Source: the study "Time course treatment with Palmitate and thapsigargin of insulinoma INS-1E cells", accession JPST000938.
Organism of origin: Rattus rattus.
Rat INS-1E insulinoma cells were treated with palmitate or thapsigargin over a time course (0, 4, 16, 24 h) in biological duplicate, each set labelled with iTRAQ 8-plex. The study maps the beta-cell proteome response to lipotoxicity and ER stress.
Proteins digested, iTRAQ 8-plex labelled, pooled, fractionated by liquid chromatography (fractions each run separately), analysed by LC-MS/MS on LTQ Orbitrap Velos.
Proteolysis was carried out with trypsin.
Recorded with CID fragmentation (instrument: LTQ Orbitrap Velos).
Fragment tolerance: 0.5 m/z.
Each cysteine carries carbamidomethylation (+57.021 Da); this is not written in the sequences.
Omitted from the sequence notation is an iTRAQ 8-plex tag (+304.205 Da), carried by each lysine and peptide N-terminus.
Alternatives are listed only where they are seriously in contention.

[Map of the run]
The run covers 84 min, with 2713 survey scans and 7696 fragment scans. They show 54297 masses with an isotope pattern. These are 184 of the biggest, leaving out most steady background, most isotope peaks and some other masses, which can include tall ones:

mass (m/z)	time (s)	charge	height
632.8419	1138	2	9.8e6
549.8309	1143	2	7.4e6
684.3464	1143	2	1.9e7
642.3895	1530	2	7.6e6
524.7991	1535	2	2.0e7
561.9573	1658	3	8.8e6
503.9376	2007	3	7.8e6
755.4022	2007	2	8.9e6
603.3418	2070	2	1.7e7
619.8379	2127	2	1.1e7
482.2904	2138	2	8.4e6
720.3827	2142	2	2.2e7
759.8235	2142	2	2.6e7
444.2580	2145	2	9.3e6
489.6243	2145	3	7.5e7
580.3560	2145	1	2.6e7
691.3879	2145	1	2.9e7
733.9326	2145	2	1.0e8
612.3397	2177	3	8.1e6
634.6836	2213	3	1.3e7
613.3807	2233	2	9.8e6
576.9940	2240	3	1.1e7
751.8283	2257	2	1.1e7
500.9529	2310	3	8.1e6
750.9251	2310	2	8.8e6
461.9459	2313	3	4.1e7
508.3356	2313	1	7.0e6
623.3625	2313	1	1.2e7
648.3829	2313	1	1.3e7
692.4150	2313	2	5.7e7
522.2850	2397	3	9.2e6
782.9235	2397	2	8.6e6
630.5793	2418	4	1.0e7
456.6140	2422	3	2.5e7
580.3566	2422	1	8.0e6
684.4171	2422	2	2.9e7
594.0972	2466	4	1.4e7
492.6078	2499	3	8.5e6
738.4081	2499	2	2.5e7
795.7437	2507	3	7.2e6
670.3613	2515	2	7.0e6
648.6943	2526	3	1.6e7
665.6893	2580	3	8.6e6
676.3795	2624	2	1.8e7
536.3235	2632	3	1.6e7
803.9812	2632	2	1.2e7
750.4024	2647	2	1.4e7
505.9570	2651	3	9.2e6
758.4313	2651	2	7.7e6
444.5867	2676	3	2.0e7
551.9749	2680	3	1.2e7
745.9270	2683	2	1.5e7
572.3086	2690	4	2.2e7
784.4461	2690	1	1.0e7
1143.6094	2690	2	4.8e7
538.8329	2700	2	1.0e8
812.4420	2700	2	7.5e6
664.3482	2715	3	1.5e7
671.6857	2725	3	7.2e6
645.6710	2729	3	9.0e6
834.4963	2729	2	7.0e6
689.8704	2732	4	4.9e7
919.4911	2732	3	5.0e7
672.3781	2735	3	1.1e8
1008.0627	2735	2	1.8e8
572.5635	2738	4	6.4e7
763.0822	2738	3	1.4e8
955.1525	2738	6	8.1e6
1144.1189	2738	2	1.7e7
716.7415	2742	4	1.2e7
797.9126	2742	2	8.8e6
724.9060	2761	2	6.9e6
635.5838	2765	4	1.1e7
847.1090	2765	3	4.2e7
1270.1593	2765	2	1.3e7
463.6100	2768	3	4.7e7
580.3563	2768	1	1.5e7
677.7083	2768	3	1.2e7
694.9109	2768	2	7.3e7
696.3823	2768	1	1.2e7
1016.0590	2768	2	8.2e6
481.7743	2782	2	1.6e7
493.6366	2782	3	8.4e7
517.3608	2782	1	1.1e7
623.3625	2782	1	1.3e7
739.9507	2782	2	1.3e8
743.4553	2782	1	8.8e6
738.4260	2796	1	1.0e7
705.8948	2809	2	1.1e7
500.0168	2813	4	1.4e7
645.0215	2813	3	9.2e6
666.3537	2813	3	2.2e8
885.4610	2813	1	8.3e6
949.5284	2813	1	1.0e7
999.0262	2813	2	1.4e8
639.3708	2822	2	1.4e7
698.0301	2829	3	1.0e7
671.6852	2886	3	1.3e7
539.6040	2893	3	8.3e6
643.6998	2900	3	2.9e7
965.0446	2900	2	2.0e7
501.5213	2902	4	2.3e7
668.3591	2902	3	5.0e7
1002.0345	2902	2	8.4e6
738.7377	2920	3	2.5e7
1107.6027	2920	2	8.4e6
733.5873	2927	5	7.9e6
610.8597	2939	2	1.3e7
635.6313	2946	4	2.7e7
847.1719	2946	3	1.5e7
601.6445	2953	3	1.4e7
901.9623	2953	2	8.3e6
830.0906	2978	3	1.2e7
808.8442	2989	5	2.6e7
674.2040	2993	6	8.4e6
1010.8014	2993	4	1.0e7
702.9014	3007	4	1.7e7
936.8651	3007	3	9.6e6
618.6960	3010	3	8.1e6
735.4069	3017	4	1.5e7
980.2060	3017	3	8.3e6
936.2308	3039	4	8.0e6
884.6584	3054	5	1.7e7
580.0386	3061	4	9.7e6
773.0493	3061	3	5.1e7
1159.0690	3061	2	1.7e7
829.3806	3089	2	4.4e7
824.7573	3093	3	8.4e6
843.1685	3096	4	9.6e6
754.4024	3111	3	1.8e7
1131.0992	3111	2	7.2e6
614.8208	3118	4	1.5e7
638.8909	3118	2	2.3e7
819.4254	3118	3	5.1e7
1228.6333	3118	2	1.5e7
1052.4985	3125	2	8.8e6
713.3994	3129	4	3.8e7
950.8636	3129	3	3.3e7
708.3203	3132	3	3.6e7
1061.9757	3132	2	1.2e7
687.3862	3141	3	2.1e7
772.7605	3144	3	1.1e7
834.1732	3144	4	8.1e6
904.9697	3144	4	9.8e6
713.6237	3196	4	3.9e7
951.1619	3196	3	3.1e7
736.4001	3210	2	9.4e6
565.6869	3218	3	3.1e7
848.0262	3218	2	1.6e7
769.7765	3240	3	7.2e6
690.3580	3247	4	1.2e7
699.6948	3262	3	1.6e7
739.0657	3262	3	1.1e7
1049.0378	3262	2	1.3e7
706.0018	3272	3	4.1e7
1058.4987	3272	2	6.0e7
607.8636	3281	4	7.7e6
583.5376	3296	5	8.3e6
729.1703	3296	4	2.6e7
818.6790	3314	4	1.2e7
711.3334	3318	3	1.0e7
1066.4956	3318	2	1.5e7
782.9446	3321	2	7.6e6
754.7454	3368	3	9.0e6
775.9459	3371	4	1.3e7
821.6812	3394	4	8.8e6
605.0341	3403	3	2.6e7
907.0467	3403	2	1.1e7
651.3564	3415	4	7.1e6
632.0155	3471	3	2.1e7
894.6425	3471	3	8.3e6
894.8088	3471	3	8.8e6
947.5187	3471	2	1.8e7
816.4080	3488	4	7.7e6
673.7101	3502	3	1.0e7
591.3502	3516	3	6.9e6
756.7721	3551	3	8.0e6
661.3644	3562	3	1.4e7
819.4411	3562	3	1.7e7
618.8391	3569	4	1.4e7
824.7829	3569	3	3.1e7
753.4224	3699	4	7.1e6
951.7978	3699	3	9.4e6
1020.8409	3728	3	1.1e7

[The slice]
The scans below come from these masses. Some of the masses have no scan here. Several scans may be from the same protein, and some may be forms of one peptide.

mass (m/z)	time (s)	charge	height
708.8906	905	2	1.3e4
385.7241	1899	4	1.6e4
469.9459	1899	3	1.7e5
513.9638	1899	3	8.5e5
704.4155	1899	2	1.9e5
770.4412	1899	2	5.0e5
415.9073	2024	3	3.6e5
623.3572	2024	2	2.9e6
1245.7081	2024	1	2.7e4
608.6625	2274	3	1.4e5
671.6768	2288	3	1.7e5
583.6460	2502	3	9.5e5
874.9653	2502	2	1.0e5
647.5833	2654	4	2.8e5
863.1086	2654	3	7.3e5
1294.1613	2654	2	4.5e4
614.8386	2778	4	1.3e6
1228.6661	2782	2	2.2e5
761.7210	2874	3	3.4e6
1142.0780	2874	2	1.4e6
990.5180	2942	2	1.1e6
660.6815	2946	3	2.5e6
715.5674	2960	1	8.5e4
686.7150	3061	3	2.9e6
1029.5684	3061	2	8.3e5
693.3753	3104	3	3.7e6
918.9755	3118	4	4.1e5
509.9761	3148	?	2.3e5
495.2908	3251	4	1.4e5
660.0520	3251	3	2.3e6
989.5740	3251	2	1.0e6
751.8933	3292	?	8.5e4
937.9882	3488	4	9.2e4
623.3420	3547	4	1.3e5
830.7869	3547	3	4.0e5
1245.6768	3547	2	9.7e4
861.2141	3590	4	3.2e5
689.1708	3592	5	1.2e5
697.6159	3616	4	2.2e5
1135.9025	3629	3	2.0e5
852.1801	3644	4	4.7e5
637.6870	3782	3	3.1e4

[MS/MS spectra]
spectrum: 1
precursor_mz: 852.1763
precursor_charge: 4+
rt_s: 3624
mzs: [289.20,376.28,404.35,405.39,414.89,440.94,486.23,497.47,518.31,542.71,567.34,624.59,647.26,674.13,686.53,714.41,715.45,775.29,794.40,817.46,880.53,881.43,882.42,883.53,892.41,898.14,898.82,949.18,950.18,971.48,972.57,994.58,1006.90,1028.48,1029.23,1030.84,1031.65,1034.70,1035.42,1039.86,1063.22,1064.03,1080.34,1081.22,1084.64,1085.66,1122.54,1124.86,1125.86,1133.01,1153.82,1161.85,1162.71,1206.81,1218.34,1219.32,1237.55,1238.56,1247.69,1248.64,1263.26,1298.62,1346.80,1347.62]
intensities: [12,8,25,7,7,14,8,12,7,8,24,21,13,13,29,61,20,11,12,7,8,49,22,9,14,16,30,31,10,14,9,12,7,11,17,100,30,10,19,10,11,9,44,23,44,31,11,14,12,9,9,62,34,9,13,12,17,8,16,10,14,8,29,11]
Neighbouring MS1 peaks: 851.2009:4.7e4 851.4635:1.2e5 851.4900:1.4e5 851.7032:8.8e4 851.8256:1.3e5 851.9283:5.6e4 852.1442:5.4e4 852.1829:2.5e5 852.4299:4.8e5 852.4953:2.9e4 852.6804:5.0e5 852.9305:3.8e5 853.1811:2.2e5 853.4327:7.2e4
Likeliest peptide: VYM(+15.99)PCLYVYNKIDQISM(+15.99)EEVDR - near certain, 99%
Assignments: y4 at 518.31; y5 at 647.26; y6 at 794.40; y7 at 881.43; y8 at 994.58; y9 at 1122.54; y10 at 1237.55; y13^2+ at 949.18; y14^2+ at 1030.84; y15^2+ at 1080.34; y16^2+ at 1161.85; y17^2+ at 1218.34; b1 at 404.35; b2 at 567.34; b3 at 714.41; b5 at 971.48; b6 at 1084.64; b7 at 1247.69; b11^2+ at 1028.48; b14^2+ at 1206.81; b15^2+ at 1263.26; a1 at 376.28; a3 at 686.53; b8 or y19^2+ at 1346.80; b1 M+1 at 405.39; b3 M+1 at 715.45; y7 M+1 at 882.42; b5 M+1 at 972.57; b6 M+1 at 1085.66; y10 M+1 at 1238.56; b7 M+1 at 1248.64

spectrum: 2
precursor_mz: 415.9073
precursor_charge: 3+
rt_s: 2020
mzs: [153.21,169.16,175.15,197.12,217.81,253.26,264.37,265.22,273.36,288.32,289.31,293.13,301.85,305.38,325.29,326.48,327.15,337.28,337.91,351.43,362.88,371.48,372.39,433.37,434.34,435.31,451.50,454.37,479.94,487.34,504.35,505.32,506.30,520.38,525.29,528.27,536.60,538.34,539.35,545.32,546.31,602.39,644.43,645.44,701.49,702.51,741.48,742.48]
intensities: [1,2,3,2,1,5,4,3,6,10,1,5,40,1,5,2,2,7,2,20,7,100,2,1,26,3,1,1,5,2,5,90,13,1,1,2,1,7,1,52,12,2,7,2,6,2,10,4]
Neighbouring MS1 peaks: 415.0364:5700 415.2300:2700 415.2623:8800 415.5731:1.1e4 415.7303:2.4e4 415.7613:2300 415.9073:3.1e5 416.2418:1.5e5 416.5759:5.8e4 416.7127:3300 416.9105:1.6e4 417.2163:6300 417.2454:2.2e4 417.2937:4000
Likeliest peptide: EAPVQELR - near certain, 99%
Assignments: y1 at 175.15; y2 at 288.32; y4 at 545.32; y4^2+ at 273.36; y5 at 644.43; y6 at 741.48; y6^2+ at 371.48; b1 at 434.34; b2 at 505.32; b3^2+ at 301.85; b4 at 701.49; b4^2+ at 351.43; b6^2+ at 479.94; b2-H2O at 487.34; b1 M+1 at 435.31; b2 M+1 at 506.30; y4 M+1 at 546.31; y5 M+1 at 645.44; b4 M+1 at 702.51; y6 M+1 at 742.48

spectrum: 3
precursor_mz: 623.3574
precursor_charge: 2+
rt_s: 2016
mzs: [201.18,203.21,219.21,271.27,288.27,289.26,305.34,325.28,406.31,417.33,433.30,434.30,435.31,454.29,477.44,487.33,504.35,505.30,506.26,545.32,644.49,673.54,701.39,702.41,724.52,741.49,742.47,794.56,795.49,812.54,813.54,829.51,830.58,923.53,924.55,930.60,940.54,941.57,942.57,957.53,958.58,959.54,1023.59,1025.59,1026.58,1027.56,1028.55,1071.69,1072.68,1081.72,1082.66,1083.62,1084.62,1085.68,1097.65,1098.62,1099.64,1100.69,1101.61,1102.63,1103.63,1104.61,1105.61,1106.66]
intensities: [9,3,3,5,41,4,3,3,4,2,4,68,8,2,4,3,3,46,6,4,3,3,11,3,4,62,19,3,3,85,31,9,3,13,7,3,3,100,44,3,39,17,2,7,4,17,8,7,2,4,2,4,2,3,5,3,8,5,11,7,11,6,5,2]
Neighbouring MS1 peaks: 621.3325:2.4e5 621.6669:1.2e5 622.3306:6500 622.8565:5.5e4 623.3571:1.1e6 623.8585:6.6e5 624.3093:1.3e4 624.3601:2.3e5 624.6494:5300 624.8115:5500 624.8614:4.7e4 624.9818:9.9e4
Same neutral mass as scan 2, in a different charge state and at about the same time. Recurring here: that scan's b1, b2, b4, y2, y4, y5 and y6.
Likeliest peptide: EAPVQELR - near certain, 99%
Assignments: y2 at 288.27; y3 at 417.33; y4 at 545.32; y5 at 644.49; y6 at 741.49; y7 at 812.54; b1 at 434.30; b2 at 505.30; b4 at 701.39; b5 at 829.51; b6 at 958.58; b7 at 1071.69; y2-NH3 at 271.27; y6-NH3 at 724.52; y7-H2O at 794.56; y7-NH3 at 795.49; b2-H2O at 487.33; b6-H2O at 940.54; b6-NH3 at 941.57; a1 at 406.31; a2 at 477.44; a6 at 930.60; b1 M+1 at 435.31; b2 M+1 at 506.26; b4 M+1 at 702.41; y6 M+1 at 742.47; y7 M+1 at 813.54; b5 M+1 at 830.58; b6-NH3 M+1 at 942.57; b6 M+1 at 959.54; b7 M+1 at 1072.68

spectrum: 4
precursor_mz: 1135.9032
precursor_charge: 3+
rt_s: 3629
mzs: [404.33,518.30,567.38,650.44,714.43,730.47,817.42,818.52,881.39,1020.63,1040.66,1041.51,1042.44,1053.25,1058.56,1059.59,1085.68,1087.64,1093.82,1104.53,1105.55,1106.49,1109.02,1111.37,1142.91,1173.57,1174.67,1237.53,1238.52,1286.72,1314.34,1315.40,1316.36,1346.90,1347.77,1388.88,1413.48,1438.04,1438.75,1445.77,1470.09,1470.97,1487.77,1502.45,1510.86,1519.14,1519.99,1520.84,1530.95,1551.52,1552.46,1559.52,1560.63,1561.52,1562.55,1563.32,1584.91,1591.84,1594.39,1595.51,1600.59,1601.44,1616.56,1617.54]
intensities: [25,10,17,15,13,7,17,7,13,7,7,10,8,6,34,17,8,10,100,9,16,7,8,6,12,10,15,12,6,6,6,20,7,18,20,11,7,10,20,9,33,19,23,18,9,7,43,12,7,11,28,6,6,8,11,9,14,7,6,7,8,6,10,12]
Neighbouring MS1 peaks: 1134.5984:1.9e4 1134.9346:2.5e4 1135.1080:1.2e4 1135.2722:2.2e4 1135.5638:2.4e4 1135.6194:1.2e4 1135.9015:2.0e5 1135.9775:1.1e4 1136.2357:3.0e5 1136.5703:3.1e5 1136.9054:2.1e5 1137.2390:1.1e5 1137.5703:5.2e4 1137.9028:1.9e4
The same neutral mass as scan 1, in a different charge state and at about the same time. Recurring here: that scan's b1, b2, b3, y4, y7 and y10.
Likeliest peptide: VYM(+15.99)PCLYVYNKIDQISM(+15.99)EEVDR - very likely, 90%
Assignments: y4 at 518.30; y7 at 881.39; y10 at 1237.53; y19^2+ at 1346.90; b1 at 404.33; b2 at 567.38; b3 at 714.43; b13^2+ at 1142.91; b21^2+ at 1616.56; y9-H2O at 1104.53; y9-NH3 at 1105.55; y9-NH3 M+1 at 1106.49; y10 M+1 at 1238.52

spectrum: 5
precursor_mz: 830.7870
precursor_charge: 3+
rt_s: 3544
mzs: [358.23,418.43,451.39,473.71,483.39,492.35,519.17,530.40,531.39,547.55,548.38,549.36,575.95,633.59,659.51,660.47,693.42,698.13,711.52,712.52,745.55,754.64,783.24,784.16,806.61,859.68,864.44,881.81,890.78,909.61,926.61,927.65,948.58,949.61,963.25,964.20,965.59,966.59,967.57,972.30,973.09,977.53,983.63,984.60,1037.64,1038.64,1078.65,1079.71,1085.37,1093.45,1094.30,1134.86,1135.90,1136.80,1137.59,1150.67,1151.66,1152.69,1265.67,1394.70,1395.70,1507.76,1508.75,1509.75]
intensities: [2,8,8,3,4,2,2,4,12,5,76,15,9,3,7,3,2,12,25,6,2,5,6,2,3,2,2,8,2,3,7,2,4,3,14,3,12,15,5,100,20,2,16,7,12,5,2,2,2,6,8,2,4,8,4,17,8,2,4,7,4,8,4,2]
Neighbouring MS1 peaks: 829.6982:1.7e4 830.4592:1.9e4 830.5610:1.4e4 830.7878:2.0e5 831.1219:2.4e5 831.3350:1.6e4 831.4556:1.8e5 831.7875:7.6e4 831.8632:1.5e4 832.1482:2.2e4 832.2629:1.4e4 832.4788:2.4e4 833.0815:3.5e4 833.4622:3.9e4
Likeliest peptide: LIQFCAIDELGTNYPK - near certain, 99%
Assignments: y1 at 451.39; y2 at 548.38; y3 at 711.52; y5 at 926.61; y6 at 983.63; y6^2+ at 492.35; b1 at 418.43; b3 at 659.51; b4 at 806.61; b5 at 966.59; b6 at 1037.64; b7 at 1150.67; b7^2+ at 575.95; b8 at 1265.67; b8^2+ at 633.59; b9 at 1394.70; b9^2+ at 698.13; b14^2+ at 972.30; y2-H2O at 530.40; y5-NH3 at 909.61; y6-H2O at 965.59; y7-H2O at 1078.65; y7-NH3 at 1079.71; b5-H2O at 948.58; b10-H2O^2+ at 745.55; b14-H2O^2+ at 963.25; b2 or y2-NH3 at 531.39; y2 M+1 at 549.36; b3 M+1 at 660.47; y3 M+1 at 712.52; y5 M+1 at 927.65; b5 M+1 at 967.57; y6 M+1 at 984.60; b6 M+1 at 1038.64; b7 M+1 at 1151.66; b9 M+1 at 1395.70

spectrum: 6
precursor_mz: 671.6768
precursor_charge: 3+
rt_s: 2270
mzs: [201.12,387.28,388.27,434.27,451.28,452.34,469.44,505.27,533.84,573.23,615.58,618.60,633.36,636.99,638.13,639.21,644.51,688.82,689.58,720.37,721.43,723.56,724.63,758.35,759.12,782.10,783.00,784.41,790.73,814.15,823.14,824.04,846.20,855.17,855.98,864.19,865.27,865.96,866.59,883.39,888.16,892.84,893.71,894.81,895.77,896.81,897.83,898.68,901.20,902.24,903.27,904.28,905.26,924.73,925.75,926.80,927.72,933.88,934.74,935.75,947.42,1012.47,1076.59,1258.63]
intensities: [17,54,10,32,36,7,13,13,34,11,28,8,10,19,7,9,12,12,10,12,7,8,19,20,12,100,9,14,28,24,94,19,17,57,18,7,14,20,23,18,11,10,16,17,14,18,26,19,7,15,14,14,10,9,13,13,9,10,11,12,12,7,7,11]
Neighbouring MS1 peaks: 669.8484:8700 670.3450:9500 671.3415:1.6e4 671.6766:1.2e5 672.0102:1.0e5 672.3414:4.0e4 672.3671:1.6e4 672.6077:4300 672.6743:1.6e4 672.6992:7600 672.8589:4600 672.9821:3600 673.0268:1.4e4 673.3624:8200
Likeliest peptide: EAKEYFADM(+15.99)ER - near certain, 99%
Assignments: y3 at 451.28; y6 at 784.41; y7 at 947.42; y8 at 1076.59; y10^2+ at 790.73; b1 at 434.27; b2 at 505.27; b3^2+ at 469.44; b4^2+ at 533.84; b5^2+ at 615.58; b6^2+ at 688.82; b7^2+ at 724.63; b8^2+ at 782.10; b9^2+ at 855.17; y3 M+1 at 452.34

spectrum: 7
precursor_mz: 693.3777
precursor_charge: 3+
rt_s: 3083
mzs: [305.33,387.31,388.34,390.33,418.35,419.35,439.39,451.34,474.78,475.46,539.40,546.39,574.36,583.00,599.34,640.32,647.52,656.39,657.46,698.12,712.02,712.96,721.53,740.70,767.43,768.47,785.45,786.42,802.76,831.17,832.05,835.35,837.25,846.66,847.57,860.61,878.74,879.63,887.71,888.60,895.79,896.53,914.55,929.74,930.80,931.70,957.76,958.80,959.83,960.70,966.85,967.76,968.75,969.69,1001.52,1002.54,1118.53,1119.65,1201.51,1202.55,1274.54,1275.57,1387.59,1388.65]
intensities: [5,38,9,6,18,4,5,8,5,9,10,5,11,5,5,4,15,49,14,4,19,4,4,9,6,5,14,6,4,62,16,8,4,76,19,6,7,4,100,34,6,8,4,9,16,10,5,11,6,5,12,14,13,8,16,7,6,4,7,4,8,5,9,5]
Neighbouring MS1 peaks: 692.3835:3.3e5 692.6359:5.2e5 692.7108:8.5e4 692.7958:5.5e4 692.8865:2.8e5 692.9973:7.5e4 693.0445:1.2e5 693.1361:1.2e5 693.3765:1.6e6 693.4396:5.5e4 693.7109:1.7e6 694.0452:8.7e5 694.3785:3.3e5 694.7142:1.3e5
Likeliest peptide: LGVFRAESEEGPDVLR - near certain, 99%
Assignments: y3 at 387.31; y5 at 599.34; y6 at 656.39; y7 at 785.45; y8 at 914.55; y9 at 1001.52; y11 at 1201.51; y15^2+ at 831.17; b1 at 418.35; b4 at 721.53; b5^2+ at 439.39; b6^2+ at 474.78; b7^2+ at 539.40; b8^2+ at 583.00; b9^2+ at 647.52; b10^2+ at 712.02; b11^2+ at 740.70; b13^2+ at 846.66; y7-H2O at 767.43; b5-NH3 at 860.61; a1 at 390.33; a3 at 546.39; y3 M+1 at 388.34; b1 M+1 at 419.35; y6 M+1 at 657.46; y7 M+1 at 786.42; y9 M+1 at 1002.54; y11 M+1 at 1202.55

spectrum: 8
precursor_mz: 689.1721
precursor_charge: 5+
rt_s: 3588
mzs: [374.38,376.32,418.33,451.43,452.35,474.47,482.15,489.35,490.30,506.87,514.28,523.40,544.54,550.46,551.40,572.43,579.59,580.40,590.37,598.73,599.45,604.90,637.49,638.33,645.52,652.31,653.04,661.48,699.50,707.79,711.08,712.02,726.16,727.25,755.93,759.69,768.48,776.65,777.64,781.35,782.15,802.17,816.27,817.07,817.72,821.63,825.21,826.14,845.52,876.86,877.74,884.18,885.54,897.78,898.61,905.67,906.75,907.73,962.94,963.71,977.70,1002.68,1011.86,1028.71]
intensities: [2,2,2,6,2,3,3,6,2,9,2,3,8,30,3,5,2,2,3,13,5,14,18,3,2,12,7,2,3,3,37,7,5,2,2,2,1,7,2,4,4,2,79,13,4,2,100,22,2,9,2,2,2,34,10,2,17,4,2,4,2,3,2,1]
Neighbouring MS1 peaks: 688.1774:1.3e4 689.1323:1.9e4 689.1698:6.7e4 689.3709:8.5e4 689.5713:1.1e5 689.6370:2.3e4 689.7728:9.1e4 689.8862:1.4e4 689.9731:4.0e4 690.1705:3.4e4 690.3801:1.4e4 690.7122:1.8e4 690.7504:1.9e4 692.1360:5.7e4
Likeliest peptide: RAEDGIVLDFPLYPTFPQDFHEVK - near certain, 99%
Assignments: y1 at 451.43; y2 at 550.46; y5 at 963.71; y8^2+ at 652.31; y11^2+ at 825.21; y12^2+ at 906.75; y12^3+ at 604.90; y14^2+ at 1011.86; b9^2+ at 637.49; b10^2+ at 711.08; b12^2+ at 816.27; b13^2+ at 897.78; y1 M+1 at 452.35; y2 M+1 at 551.40

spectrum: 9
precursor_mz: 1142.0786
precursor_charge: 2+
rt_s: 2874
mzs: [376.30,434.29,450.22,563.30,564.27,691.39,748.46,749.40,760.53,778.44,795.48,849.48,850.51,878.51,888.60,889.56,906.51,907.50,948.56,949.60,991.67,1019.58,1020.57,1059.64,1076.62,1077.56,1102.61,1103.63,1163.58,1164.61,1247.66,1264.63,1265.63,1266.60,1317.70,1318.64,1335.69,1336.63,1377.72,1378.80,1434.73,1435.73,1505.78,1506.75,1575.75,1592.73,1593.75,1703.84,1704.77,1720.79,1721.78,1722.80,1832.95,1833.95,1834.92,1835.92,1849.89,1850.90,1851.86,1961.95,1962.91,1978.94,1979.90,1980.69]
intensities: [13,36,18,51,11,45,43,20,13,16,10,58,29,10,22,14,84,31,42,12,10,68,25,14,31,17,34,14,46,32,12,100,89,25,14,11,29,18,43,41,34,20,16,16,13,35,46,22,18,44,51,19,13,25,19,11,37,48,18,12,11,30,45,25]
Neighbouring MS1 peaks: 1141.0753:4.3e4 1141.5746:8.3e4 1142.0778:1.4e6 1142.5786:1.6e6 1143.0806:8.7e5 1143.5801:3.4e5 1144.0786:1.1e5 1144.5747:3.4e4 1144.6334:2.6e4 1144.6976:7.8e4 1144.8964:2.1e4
Likeliest peptide: EEQSQITSQVTGQIGW(+31.99)R - very likely, 85%
Assignments: y3 at 450.22; y6 at 748.46; y7 at 849.48; y8 at 948.56; y9 at 1076.62; y10 at 1163.58; y11 at 1264.63; y12 at 1377.72; y13 at 1505.78; y14 at 1592.73; y15 at 1720.79; y16 at 1849.89; b1 at 434.29; b4 at 778.44; b5 at 906.51; b6 at 1019.58; b9 at 1335.69; b10 at 1434.73; b14 at 1833.95; y11-NH3 at 1247.66; y16-NH3 at 1832.95; b4-H2O at 760.53; b7-H2O at 1102.61; b9-H2O at 1317.70; a5 at 878.51; y4 or b2 at 563.30; y5 or b3 at 691.39; b12-NH3 or y14-NH3 at 1575.75; b13-NH3 or y15-NH3 at 1703.84; y6 M+1 at 749.40; y7 M+1 at 850.51; b5 M+1 at 907.50; y8 M+1 at 949.60; b6 M+1 at 1020.57; y9 M+1 at 1077.56; y10 M+1 at 1164.61; y11 M+1 at 1265.63; b9 M+1 at 1336.63; y12 M+1 at 1378.80; b10 M+1 at 1435.73; y13 M+1 at 1506.75; y15 M+1 at 1721.78; b14 M+1 at 1834.92; y16 M+1 at 1850.90

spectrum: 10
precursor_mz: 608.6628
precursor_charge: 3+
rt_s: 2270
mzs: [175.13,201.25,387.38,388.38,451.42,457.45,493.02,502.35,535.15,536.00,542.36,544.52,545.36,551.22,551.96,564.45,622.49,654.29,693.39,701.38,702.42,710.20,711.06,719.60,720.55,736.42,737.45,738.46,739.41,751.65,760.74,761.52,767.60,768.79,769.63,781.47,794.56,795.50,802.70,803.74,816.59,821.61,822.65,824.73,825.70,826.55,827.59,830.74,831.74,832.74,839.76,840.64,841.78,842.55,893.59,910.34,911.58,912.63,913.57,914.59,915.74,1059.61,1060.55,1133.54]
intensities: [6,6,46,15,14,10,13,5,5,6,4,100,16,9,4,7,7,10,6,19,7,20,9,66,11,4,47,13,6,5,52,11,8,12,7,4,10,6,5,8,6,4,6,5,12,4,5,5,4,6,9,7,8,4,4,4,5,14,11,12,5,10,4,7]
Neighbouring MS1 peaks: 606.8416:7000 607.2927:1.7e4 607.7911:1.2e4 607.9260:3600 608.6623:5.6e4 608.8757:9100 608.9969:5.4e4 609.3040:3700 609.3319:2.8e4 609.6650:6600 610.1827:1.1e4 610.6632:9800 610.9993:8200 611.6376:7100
Likeliest peptide: TSEN(+0.98)GVSSRVDVLR - near certain, 99%
Assignments: y1 at 175.13; y3 at 387.38; y4 at 502.35; y10^2+ at 544.52; y13^2+ at 710.20; b3 at 622.49; b4 at 737.45; b5 at 794.56; b6 at 893.59; b11^2+ at 719.60; b12^2+ at 768.79; b13^2+ at 825.70; y7-NH3 at 827.59; y8-NH3 at 914.59; y8-H2O^2+ at 457.45; y3 M+1 at 388.38; b4 M+1 at 738.46; b5 M+1 at 795.50; y8-NH3 M+1 at 915.74

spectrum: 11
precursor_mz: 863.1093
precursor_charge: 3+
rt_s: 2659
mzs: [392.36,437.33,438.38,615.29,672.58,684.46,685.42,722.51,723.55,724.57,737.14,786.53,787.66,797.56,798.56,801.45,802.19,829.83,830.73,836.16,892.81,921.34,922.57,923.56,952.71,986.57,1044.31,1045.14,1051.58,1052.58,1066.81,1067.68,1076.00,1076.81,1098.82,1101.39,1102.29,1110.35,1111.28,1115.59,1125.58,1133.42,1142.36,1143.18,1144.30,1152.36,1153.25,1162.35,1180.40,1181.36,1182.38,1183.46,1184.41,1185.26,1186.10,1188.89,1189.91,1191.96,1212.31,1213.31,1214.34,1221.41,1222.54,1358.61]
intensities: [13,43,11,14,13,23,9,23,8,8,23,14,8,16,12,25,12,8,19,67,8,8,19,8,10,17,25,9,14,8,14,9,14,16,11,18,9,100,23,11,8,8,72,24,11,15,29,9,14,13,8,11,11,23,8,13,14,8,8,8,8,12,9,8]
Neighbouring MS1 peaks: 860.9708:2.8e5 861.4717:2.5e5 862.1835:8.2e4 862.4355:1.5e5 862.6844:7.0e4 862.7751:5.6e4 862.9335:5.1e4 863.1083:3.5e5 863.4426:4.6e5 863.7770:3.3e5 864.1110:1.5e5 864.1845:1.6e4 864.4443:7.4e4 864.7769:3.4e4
Likeliest peptide: SYELKNEESLSM(+15.99)DYVR - near certain, 99%
Assignments: y3 at 437.33; y6 at 786.53; y8 at 986.57; y9 at 1115.59; y11 at 1358.61; y13^2+ at 952.71; y15^2+ at 1098.82; b1 at 392.36; b3 at 684.46; b4 at 797.56; b7^2+ at 737.14; b8^2+ at 801.45; b13^2+ at 1076.00; b9-H2O^2+ at 836.16; b10-H2O^2+ at 892.81; b6^2+ or y14-H2O^3+ at 672.58; y3 M+1 at 438.38; b3 M+1 at 685.42; y6 M+1 at 787.66

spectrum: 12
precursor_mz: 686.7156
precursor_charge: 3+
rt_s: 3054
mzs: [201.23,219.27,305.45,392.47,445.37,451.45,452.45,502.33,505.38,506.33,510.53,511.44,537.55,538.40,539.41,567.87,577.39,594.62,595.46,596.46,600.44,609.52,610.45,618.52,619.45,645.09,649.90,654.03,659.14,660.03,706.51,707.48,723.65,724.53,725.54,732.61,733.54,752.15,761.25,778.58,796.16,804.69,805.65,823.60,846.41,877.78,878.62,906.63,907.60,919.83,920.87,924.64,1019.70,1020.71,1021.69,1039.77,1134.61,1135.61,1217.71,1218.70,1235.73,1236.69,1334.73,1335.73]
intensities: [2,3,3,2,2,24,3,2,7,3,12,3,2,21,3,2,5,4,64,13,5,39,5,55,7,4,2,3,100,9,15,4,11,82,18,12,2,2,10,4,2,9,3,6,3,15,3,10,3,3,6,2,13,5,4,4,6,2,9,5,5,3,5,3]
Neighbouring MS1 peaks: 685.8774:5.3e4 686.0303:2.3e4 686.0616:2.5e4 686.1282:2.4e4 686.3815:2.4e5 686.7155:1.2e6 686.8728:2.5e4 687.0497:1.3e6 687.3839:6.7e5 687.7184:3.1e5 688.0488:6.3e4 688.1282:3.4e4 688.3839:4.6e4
Likeliest peptide: SIICQIDTVEGSK - near certain, 99%
Assignments: y1 at 451.45; y2 at 538.40; y3 at 595.46; y4 at 724.53; y5 at 823.60; y6 at 924.64; y7 at 1039.77; b1 at 392.47; b2 at 505.38; b4 at 778.58; b5 at 906.63; b6 at 1019.70; b6^2+ at 510.53; b8 at 1235.73; b9 at 1334.73; b10^2+ at 732.61; b11^2+ at 761.25; b12^2+ at 804.69; y4-H2O at 706.51; b3-H2O at 600.44; b8-H2O at 1217.71; b8-H2O^2+ at 609.52; b9-H2O^2+ at 659.14; b10-H2O^2+ at 723.65; b11-H2O^2+ at 752.15; b3 or b8^2+ at 618.52; y1 M+1 at 452.45; b2 M+1 at 506.33; y2 M+1 at 539.41; y3 M+1 at 596.46; y4 M+1 at 725.54; b6 M+1 at 1020.71; b8 M+1 at 1236.69; b9 M+1 at 1335.73

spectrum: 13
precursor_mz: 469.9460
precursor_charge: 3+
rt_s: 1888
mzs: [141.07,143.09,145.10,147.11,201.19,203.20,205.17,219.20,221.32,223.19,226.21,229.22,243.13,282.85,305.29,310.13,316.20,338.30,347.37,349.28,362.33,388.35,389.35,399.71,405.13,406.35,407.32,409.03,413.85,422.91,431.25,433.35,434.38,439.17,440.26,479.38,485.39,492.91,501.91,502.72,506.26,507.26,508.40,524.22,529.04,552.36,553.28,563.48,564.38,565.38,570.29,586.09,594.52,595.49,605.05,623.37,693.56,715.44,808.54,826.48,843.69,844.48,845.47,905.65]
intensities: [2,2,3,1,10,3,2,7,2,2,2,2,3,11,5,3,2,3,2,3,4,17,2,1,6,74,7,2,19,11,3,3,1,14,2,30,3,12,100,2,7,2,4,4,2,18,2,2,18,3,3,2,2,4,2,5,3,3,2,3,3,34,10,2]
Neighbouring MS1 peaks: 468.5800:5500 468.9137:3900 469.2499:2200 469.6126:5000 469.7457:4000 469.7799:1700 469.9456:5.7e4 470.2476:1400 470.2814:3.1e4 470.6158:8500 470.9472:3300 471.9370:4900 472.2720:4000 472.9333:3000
Likeliest peptide: TPPDEIK - near certain, 99%
Assignments: y2 at 564.38; y2^2+ at 282.85; y3 at 693.56; y4 at 808.54; y5 at 905.65; y6^2+ at 501.91; b1 at 406.35; b4 at 715.44; b5 at 844.48; b5^2+ at 422.91; b6^2+ at 479.38; y1-H2O at 433.35; y6-H2O^2+ at 492.91; b2-H2O at 485.39; b5-H2O at 826.48; b5-H2O^2+ at 413.85; b1 M+1 at 407.32; y2 M+1 at 565.38; b5 M+1 at 845.47

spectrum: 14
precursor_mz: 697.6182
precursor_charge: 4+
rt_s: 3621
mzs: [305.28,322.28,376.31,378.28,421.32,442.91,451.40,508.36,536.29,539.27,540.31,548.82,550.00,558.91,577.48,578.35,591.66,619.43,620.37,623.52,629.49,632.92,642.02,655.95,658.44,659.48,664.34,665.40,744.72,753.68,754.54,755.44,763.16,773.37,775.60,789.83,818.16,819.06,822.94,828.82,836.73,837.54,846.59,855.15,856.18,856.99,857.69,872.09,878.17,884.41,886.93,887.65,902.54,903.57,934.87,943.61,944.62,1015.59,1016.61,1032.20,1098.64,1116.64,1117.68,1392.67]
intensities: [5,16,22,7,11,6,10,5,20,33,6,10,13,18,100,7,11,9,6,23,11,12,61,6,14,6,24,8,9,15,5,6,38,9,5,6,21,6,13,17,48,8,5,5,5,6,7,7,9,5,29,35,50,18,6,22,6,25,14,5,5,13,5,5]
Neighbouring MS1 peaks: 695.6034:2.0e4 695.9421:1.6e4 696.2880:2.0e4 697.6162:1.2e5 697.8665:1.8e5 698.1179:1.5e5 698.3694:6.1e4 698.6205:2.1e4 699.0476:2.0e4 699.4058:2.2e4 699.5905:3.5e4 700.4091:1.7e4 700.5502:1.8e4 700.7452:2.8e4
Likeliest peptide: AYFSELTM(+15.99)ELEGKQDVFR - near certain, 99%
Assignments: y2 at 322.28; y3 at 421.32; y4 at 536.29; y5 at 664.34; y6^2+ at 548.82; y7^2+ at 577.48; y8^2+ at 642.02; y10^2+ at 763.16; y11^2+ at 836.73; y12^2+ at 886.93; y12^3+ at 591.66; y13^2+ at 943.61; y13^3+ at 629.49; b1 at 376.31; b2 at 539.27; b4 at 773.37; b5 at 902.54; b6 at 1015.59; b7 at 1116.64; b7^2+ at 558.91; b9 at 1392.67; b10^2+ at 753.68; b11^2+ at 818.16; b12^2+ at 846.59; y2-NH3 at 305.28; y12-H2O^2+ at 878.17; b4-H2O at 755.44; b5-H2O at 884.41; b7-H2O at 1098.64; a3 at 658.44; b2 M+1 at 540.31; y5 M+1 at 665.40; b5 M+1 at 903.57; b6 M+1 at 1016.61

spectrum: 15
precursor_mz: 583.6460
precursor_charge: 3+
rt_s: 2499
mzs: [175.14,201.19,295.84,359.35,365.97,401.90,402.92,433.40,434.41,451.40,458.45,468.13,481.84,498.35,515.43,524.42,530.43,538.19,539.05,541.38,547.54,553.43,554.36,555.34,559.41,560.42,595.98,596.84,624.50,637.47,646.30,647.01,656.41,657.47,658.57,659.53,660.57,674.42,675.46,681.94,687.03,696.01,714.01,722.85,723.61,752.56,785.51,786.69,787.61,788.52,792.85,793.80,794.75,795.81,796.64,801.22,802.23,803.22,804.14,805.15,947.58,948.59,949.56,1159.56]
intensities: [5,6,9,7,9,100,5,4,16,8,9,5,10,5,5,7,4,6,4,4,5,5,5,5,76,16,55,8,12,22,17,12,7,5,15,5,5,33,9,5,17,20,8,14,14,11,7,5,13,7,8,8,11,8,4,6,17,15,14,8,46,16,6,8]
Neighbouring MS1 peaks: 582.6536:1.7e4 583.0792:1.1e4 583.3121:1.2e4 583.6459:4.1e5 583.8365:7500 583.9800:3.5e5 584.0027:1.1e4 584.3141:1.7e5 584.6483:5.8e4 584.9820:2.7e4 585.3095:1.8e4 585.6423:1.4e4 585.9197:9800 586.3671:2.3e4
Likeliest peptide: ERPDCLDTVLAR - near certain, 99%
Assignments: y1 at 175.14; y3 at 359.35; y4 at 458.45; y5 at 559.41; y6 at 674.42; y7 at 787.61; y8 at 947.58; y10 at 1159.56; y11^2+ at 658.57; b1 at 434.41; b2^2+ at 295.84; b4^2+ at 401.90; b5^2+ at 481.84; b7^2+ at 595.98; b8^2+ at 646.30; b9^2+ at 696.01; b10^2+ at 752.56; y5-H2O at 541.38; y6-H2O at 656.41; b4-NH3 at 785.51; b8-H2O^2+ at 637.47; b9-H2O^2+ at 687.03; y5 M+1 at 560.42; y6 M+1 at 675.46; y7 M+1 at 788.52; y8 M+1 at 948.59

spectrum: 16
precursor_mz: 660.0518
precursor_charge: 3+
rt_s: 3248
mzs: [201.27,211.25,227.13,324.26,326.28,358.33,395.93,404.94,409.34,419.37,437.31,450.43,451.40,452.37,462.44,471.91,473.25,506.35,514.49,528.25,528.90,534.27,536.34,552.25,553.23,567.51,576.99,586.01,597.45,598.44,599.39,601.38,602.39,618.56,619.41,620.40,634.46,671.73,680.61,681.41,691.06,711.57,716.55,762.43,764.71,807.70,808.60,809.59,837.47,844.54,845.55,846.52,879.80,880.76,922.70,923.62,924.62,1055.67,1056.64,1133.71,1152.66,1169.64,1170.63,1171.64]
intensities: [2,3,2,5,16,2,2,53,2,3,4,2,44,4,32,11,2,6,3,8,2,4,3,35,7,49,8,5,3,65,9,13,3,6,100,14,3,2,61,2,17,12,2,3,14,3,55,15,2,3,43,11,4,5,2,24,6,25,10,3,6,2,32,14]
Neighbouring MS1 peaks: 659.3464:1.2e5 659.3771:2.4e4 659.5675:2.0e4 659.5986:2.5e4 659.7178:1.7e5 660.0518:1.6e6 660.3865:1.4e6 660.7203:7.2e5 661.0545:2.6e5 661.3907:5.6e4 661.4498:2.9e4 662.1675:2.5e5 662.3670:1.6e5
Likeliest peptide: NSIPEPIDPLFK - near certain, 99%
Assignments: y1 at 451.40; y2 at 598.44; y3 at 711.57; y4 at 808.60; y4^2+ at 404.94; y5 at 923.62; y5^2+ at 462.44; y7 at 1133.71; y7^2+ at 567.51; y9^2+ at 680.61; b1 at 419.37; b2 at 506.35; b3 at 619.41; b4 at 716.55; b5 at 845.55; b6^2+ at 471.91; b7 at 1055.67; b8 at 1170.63; b8^2+ at 586.01; b9^2+ at 634.46; b10^2+ at 691.06; b11^2+ at 764.71; b3-H2O at 601.38; b8-H2O at 1152.66; b8-H2O^2+ at 576.99; y1 M+1 at 452.37; y2 M+1 at 599.39; b3 M+1 at 620.40; y4 M+1 at 809.59; b5 M+1 at 846.52; b7 M+1 at 1056.64; b8 M+1 at 1171.64

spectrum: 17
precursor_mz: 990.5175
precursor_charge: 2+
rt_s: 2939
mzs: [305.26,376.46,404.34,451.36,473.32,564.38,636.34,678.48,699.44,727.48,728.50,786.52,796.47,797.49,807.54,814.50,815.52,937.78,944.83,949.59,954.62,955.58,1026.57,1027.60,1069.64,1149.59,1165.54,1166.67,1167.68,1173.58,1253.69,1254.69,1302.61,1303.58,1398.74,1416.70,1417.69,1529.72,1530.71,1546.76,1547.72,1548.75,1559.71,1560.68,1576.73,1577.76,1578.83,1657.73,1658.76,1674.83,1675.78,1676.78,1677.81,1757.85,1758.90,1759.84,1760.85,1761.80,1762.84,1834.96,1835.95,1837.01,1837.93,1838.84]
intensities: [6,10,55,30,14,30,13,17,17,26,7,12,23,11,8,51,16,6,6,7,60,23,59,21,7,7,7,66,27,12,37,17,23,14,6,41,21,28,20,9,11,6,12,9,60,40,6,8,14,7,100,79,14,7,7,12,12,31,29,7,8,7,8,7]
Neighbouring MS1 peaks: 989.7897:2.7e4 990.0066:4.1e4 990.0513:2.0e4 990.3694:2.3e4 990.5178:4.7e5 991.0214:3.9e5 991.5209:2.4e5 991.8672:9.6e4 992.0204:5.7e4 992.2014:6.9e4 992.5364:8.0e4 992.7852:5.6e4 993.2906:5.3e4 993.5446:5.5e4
Likeliest peptide: VCYSPDFENLK - near certain, 99%
Assignments: y1 at 451.36; y3 at 678.48; y4 at 807.54; y5 at 954.62; y6 at 1069.64; y7 at 1166.67; y8 at 1253.69; y10 at 1576.73; b1 at 404.34; b3 at 727.48; b4 at 814.50; b6 at 1026.57; b7 at 1173.58; b8 at 1302.61; b10 at 1529.72; y7-NH3 at 1149.59; y10-NH3 at 1559.71; b4-H2O at 796.47; a1 at 376.46; a3 at 699.44; a4 at 786.52; b2 or y2 at 564.38; y9 or b9 at 1416.70; b3 M+1 at 728.50; b4-H2O M+1 at 797.49; b4 M+1 at 815.52; y5 M+1 at 955.58; b6 M+1 at 1027.60; y7 M+1 at 1167.68; y8 M+1 at 1254.69; b8 M+1 at 1303.58; b10 M+1 at 1530.71; y10-NH3 M+1 at 1560.68; y10 M+1 at 1577.76

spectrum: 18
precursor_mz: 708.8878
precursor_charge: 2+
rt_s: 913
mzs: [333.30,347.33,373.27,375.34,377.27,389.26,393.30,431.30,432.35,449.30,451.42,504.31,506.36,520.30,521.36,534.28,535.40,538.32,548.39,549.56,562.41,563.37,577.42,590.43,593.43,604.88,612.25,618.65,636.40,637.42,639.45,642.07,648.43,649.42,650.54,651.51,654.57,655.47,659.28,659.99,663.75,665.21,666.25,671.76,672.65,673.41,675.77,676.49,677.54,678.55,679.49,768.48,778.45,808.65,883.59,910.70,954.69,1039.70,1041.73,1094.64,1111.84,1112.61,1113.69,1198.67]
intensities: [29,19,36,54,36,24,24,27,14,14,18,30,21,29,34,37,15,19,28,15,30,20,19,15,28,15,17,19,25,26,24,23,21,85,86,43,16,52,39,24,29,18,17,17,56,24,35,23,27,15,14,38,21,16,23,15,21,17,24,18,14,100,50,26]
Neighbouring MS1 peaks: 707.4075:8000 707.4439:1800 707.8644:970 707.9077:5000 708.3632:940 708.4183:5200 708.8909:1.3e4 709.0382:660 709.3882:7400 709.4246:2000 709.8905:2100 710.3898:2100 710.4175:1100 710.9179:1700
Likeliest peptide: GTADETSK - very likely, 90%
Assignments: y1 at 451.42; y2 at 538.32; y3 at 639.45; y4 at 768.48; y5 at 883.59; y6 at 954.69; b3 at 534.28; b4 at 649.42; b5 at 778.45; a3 at 506.36; b3 M+1 at 535.40

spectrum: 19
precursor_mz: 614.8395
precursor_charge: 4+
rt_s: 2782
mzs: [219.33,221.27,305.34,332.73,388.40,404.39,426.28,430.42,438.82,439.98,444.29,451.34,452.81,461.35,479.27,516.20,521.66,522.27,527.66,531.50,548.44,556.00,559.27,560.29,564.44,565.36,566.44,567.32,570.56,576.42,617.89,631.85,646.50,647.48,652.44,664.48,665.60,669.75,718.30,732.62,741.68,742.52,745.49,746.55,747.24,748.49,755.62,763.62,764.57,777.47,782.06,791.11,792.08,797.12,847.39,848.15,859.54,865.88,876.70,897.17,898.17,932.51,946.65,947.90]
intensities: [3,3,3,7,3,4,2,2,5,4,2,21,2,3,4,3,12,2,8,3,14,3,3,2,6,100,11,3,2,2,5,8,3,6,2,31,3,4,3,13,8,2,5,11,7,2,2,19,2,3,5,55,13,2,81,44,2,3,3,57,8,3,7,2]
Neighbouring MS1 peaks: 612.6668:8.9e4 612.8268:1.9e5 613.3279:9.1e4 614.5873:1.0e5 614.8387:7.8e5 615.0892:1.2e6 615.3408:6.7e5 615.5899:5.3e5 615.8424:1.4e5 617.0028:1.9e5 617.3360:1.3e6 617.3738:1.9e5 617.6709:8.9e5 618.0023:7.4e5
Likeliest peptide: FDAERPVDCSVIVVNK - near certain, 99%
Assignments: y1 at 451.34; y2 at 565.36; y3 at 664.48; y4 at 763.62; y5 at 876.70; b8^2+ at 617.89; b10^2+ at 741.68; b11^2+ at 791.11; b12^2+ at 847.39; b13^2+ at 897.17; b14^2+ at 946.65; y2-NH3 at 548.44; y3-NH3 at 647.48; y4-NH3 at 746.55; b10-H2O^2+ at 732.62; y2 M+1 at 566.44; y3 M+1 at 665.60; y4 M+1 at 764.57

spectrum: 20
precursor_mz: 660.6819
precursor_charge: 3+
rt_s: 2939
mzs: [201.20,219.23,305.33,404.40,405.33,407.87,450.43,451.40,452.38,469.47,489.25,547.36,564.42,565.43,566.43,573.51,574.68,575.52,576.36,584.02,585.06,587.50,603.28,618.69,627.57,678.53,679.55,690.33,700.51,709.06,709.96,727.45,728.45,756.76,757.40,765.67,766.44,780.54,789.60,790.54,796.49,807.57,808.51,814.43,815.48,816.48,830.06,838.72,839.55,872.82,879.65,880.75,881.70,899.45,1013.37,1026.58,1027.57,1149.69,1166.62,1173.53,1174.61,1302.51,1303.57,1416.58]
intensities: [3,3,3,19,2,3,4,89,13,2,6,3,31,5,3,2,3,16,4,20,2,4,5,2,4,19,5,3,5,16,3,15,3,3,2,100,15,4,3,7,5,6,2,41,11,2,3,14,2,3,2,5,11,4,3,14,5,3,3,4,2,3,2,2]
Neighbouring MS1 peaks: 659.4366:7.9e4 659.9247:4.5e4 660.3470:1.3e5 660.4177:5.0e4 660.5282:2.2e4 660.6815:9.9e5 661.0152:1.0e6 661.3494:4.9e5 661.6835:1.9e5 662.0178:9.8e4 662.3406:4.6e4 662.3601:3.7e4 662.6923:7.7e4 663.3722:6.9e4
The same neutral mass as scan 17, in a different charge state and at about the same time. Recurring here: that scan's b3, b4, b6, b7, y1, y3, y4 and y7.
Likeliest peptide: VCYSPDFENLK - near certain, 99%
Assignments: y1 at 451.40; y3 at 678.53; y4 at 807.57; y7 at 1166.62; y7^2+ at 584.02; y8^2+ at 627.57; b1 at 404.40; b3 at 727.45; b4 at 814.43; b6 at 1026.58; b7 at 1173.53; b7^2+ at 587.50; b9 at 1416.58; b10^2+ at 765.67; y4-H2O at 789.60; y4-NH3 at 790.54; y7-NH3 at 1149.69; b4-H2O at 796.49; b2 or y2 at 564.42; y9^2+ or b9^2+ at 709.06; b1 M+1 at 405.33; y1 M+1 at 452.38; y3 M+1 at 679.55; b3 M+1 at 728.45; y4 M+1 at 808.51; b4 M+1 at 815.48; b6 M+1 at 1027.57; b7 M+1 at 1174.61

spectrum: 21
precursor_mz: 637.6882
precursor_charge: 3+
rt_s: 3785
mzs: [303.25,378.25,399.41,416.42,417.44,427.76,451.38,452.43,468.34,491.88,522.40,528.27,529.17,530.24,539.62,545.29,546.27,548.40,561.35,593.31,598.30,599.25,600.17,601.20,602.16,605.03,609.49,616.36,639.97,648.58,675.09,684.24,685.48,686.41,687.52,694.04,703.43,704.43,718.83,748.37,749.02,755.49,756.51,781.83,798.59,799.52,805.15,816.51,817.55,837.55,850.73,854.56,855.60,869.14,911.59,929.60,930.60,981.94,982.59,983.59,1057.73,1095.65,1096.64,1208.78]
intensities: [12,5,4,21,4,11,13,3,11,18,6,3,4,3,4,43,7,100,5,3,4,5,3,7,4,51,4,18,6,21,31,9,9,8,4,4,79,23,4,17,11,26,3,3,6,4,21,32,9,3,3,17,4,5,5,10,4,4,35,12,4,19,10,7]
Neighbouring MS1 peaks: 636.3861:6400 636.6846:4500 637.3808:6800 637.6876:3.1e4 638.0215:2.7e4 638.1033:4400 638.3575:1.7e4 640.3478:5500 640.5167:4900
Likeliest peptide: YSEAVQLLSAELQR - near certain, 99%
Assignments: y2 at 303.25; y3 at 416.42; y4 at 545.29; y5 at 616.36; y6 at 703.43; y7 at 816.51; y8 at 929.60; y9 at 1057.73; b1 at 468.34; b4 at 755.49; b5 at 854.56; b5^2+ at 427.76; b6 at 982.59; b6^2+ at 491.88; b7 at 1095.65; b7^2+ at 548.40; b8 at 1208.78; b8^2+ at 605.03; b9^2+ at 648.58; b11^2+ at 748.37; b12^2+ at 805.15; b13^2+ at 869.14; y5-H2O at 598.30; y8-H2O at 911.59; b10-H2O^2+ at 675.09; b10^2+ or b3 at 684.24; y3 M+1 at 417.44; y4 M+1 at 546.27; y6 M+1 at 704.43; b4 M+1 at 756.51; y7 M+1 at 817.55; b5 M+1 at 855.60; y8 M+1 at 930.60; b6 M+1 at 983.59; b7 M+1 at 1096.64

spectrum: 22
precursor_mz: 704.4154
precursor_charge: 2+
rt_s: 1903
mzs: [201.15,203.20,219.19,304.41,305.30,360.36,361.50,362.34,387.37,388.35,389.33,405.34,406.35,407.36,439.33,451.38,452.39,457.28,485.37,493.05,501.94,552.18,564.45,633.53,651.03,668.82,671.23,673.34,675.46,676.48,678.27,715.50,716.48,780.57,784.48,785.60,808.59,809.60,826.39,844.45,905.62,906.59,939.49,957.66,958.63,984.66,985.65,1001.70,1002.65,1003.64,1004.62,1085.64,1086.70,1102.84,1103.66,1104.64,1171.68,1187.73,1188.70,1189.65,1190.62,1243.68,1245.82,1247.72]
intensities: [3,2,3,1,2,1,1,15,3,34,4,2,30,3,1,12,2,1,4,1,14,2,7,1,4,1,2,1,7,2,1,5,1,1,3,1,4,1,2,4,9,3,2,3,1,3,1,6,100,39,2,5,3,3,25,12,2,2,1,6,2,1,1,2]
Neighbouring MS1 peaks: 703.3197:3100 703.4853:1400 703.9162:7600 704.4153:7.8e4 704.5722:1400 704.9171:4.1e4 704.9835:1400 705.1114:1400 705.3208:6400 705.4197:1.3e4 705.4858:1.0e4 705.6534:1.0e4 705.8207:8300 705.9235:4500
Same neutral mass as scan 13, in a different charge state and at about the same time. The peaks in common include that scan's b1, b4, b5, y2, y4, y5 and y6^2+.
Likeliest peptide: TPPDEIK - near certain, 99%
Assignments: y1 at 451.38; y2 at 564.45; y4 at 808.59; y5 at 905.62; y6 at 1002.65; y6^2+ at 501.94; b1 at 406.35; b4 at 715.50; b5 at 844.45; b6 at 957.66; y3-H2O at 675.46; y6-H2O at 984.66; b2-H2O at 485.37; b1 M+1 at 407.36; y1 M+1 at 452.39; b4 M+1 at 716.48; y4 M+1 at 809.60; y5 M+1 at 906.59; b6 M+1 at 958.63; y6 M+1 at 1003.64

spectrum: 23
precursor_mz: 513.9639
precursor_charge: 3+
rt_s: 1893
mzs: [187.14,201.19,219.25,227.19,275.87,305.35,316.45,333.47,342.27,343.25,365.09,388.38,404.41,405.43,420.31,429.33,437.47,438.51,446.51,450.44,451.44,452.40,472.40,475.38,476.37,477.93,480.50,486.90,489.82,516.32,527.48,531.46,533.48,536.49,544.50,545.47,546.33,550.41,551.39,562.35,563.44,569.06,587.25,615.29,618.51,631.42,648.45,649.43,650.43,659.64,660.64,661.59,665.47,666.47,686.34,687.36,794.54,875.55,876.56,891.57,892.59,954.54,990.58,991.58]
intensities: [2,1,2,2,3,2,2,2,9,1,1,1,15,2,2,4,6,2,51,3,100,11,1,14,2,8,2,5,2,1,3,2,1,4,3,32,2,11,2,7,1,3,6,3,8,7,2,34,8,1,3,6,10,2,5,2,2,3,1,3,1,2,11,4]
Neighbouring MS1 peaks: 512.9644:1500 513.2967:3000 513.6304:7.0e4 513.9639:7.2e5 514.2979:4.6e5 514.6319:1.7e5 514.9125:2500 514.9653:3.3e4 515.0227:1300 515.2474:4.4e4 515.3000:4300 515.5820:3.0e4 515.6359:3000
Likeliest peptide: VASSPEDVK - near certain, 99%
Assignments: y1 at 451.44; y2 at 550.41; y2^2+ at 275.87; y3 at 665.47; y4 at 794.54; y5 at 891.57; y5^2+ at 446.51; y8^2+ at 569.06; b1 at 404.41; b2 at 475.38; b3 at 562.35; b4 at 649.43; b6 at 875.55; b7 at 990.58; b8^2+ at 545.47; b4-H2O at 631.42; b6-H2O^2+ at 429.33; b7-H2O^2+ at 486.90; b8-H2O^2+ at 536.49; b1 M+1 at 405.43; y1 M+1 at 452.40; b2 M+1 at 476.37; y2 M+1 at 551.39; b3 M+1 at 563.44; b4 M+1 at 650.43; y3 M+1 at 666.47; b6 M+1 at 876.56; y5 M+1 at 892.59; b7 M+1 at 991.58

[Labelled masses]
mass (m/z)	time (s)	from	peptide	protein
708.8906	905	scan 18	GTADETSK	Ap2m1
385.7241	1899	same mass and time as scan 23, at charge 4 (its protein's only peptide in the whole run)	VASSPEDVK	Mrps27 (rests on one peptide)
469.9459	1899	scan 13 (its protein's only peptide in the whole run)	TPPDEIK	Scyl2 (rests on one peptide)
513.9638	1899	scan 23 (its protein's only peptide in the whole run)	VASSPEDVK	Mrps27 (rests on one peptide)
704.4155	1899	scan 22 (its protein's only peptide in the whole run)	TPPDEIK	Scyl2 (rests on one peptide)
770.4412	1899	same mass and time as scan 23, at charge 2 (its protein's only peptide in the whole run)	VASSPEDVK	Mrps27 (rests on one peptide)
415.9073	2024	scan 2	EAPVQELR	Vps13a
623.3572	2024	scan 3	EAPVQELR	Vps13a
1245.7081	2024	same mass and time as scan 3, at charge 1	EAPVQELR	Vps13a
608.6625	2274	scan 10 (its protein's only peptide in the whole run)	TSEN(+0.98)GVSSRVDVLR	Naa25 (rests on one peptide)
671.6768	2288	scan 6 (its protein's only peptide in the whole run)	EAKEYFADM(+15.99)ER	Top2b (rests on one peptide)
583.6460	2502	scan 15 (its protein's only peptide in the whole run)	ERPDCLDTVLAR	Vps18 (rests on one peptide)
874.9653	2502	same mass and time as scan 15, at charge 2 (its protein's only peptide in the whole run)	ERPDCLDTVLAR	Vps18 (rests on one peptide)
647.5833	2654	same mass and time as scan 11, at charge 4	SYELKNEESLSM(+15.99)DYVR	Vps13a
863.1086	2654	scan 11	SYELKNEESLSM(+15.99)DYVR	Vps13a
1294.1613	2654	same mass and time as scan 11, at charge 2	SYELKNEESLSM(+15.99)DYVR	Vps13a
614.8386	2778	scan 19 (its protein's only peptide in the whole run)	FDAERPVDCSVIVVNK	Ncoa5 (rests on one peptide)
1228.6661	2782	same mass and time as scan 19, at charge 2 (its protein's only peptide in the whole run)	FDAERPVDCSVIVVNK	Ncoa5 (rests on one peptide)
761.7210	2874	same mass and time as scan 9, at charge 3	EEQSQITSQVTGQIGW(+31.99)R	Ap2m1
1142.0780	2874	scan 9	EEQSQITSQVTGQIGW(+31.99)R	Ap2m1
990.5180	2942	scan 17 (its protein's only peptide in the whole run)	VCYSPDFENLK	Gstm4 (rests on one peptide)
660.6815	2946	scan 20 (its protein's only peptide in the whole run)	VCYSPDFENLK	Gstm4 (rests on one peptide)
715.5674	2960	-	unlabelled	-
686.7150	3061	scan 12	SIICQIDTVEGSK	Vps13a
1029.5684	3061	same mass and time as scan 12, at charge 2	SIICQIDTVEGSK	Vps13a
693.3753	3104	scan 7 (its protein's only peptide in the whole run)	LGVFRAESEEGPDVLR	Sec23b (rests on one peptide)
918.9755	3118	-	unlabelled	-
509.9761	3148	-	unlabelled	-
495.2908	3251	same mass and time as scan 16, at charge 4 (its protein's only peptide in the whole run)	NSIPEPIDPLFK	Ranbp2 (rests on one peptide)
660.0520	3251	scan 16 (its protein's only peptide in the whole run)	NSIPEPIDPLFK	Ranbp2 (rests on one peptide)
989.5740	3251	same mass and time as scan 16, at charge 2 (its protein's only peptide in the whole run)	NSIPEPIDPLFK	Ranbp2 (rests on one peptide)
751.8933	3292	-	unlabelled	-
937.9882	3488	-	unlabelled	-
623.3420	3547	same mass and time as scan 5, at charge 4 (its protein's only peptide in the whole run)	LIQFCAIDELGTNYPK	Sap30bp (rests on one peptide)
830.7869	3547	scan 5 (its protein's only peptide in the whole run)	LIQFCAIDELGTNYPK	Sap30bp (rests on one peptide)
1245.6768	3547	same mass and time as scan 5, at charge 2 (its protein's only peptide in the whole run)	LIQFCAIDELGTNYPK	Sap30bp (rests on one peptide)
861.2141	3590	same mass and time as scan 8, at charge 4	RAEDGIVLDFPLYPTFPQDFHEVK	Pbld
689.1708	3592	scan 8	RAEDGIVLDFPLYPTFPQDFHEVK	Pbld
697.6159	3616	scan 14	AYFSELTM(+15.99)ELEGKQDVFR	Macf1
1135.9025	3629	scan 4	VYM(+15.99)PCLYVYNKIDQISM(+15.99)EEVDR	Drg2
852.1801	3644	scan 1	VYM(+15.99)PCLYVYNKIDQISM(+15.99)EEVDR	Drg2
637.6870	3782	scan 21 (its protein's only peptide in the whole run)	YSEAVQLLSAELQR	Ift70a2 (rests on one peptide)

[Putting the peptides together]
- Scans 2, 3, 11 and 12: 3 peptides of Vacuolar protein sorting 13 homolog A (Vps13a, A0A8I5ZVN0, Rattus norvegicus). These scans cover residues 1536-1543, 1899-1914 and 1969-1981 of its 3456 residues.
- Scans 9 and 18: 2 peptides of AP-2 complex subunit mu (Ap2m1, P84092, Rattus norvegicus). These scans cover residues 146-162 and 228-235 of its 435 residues.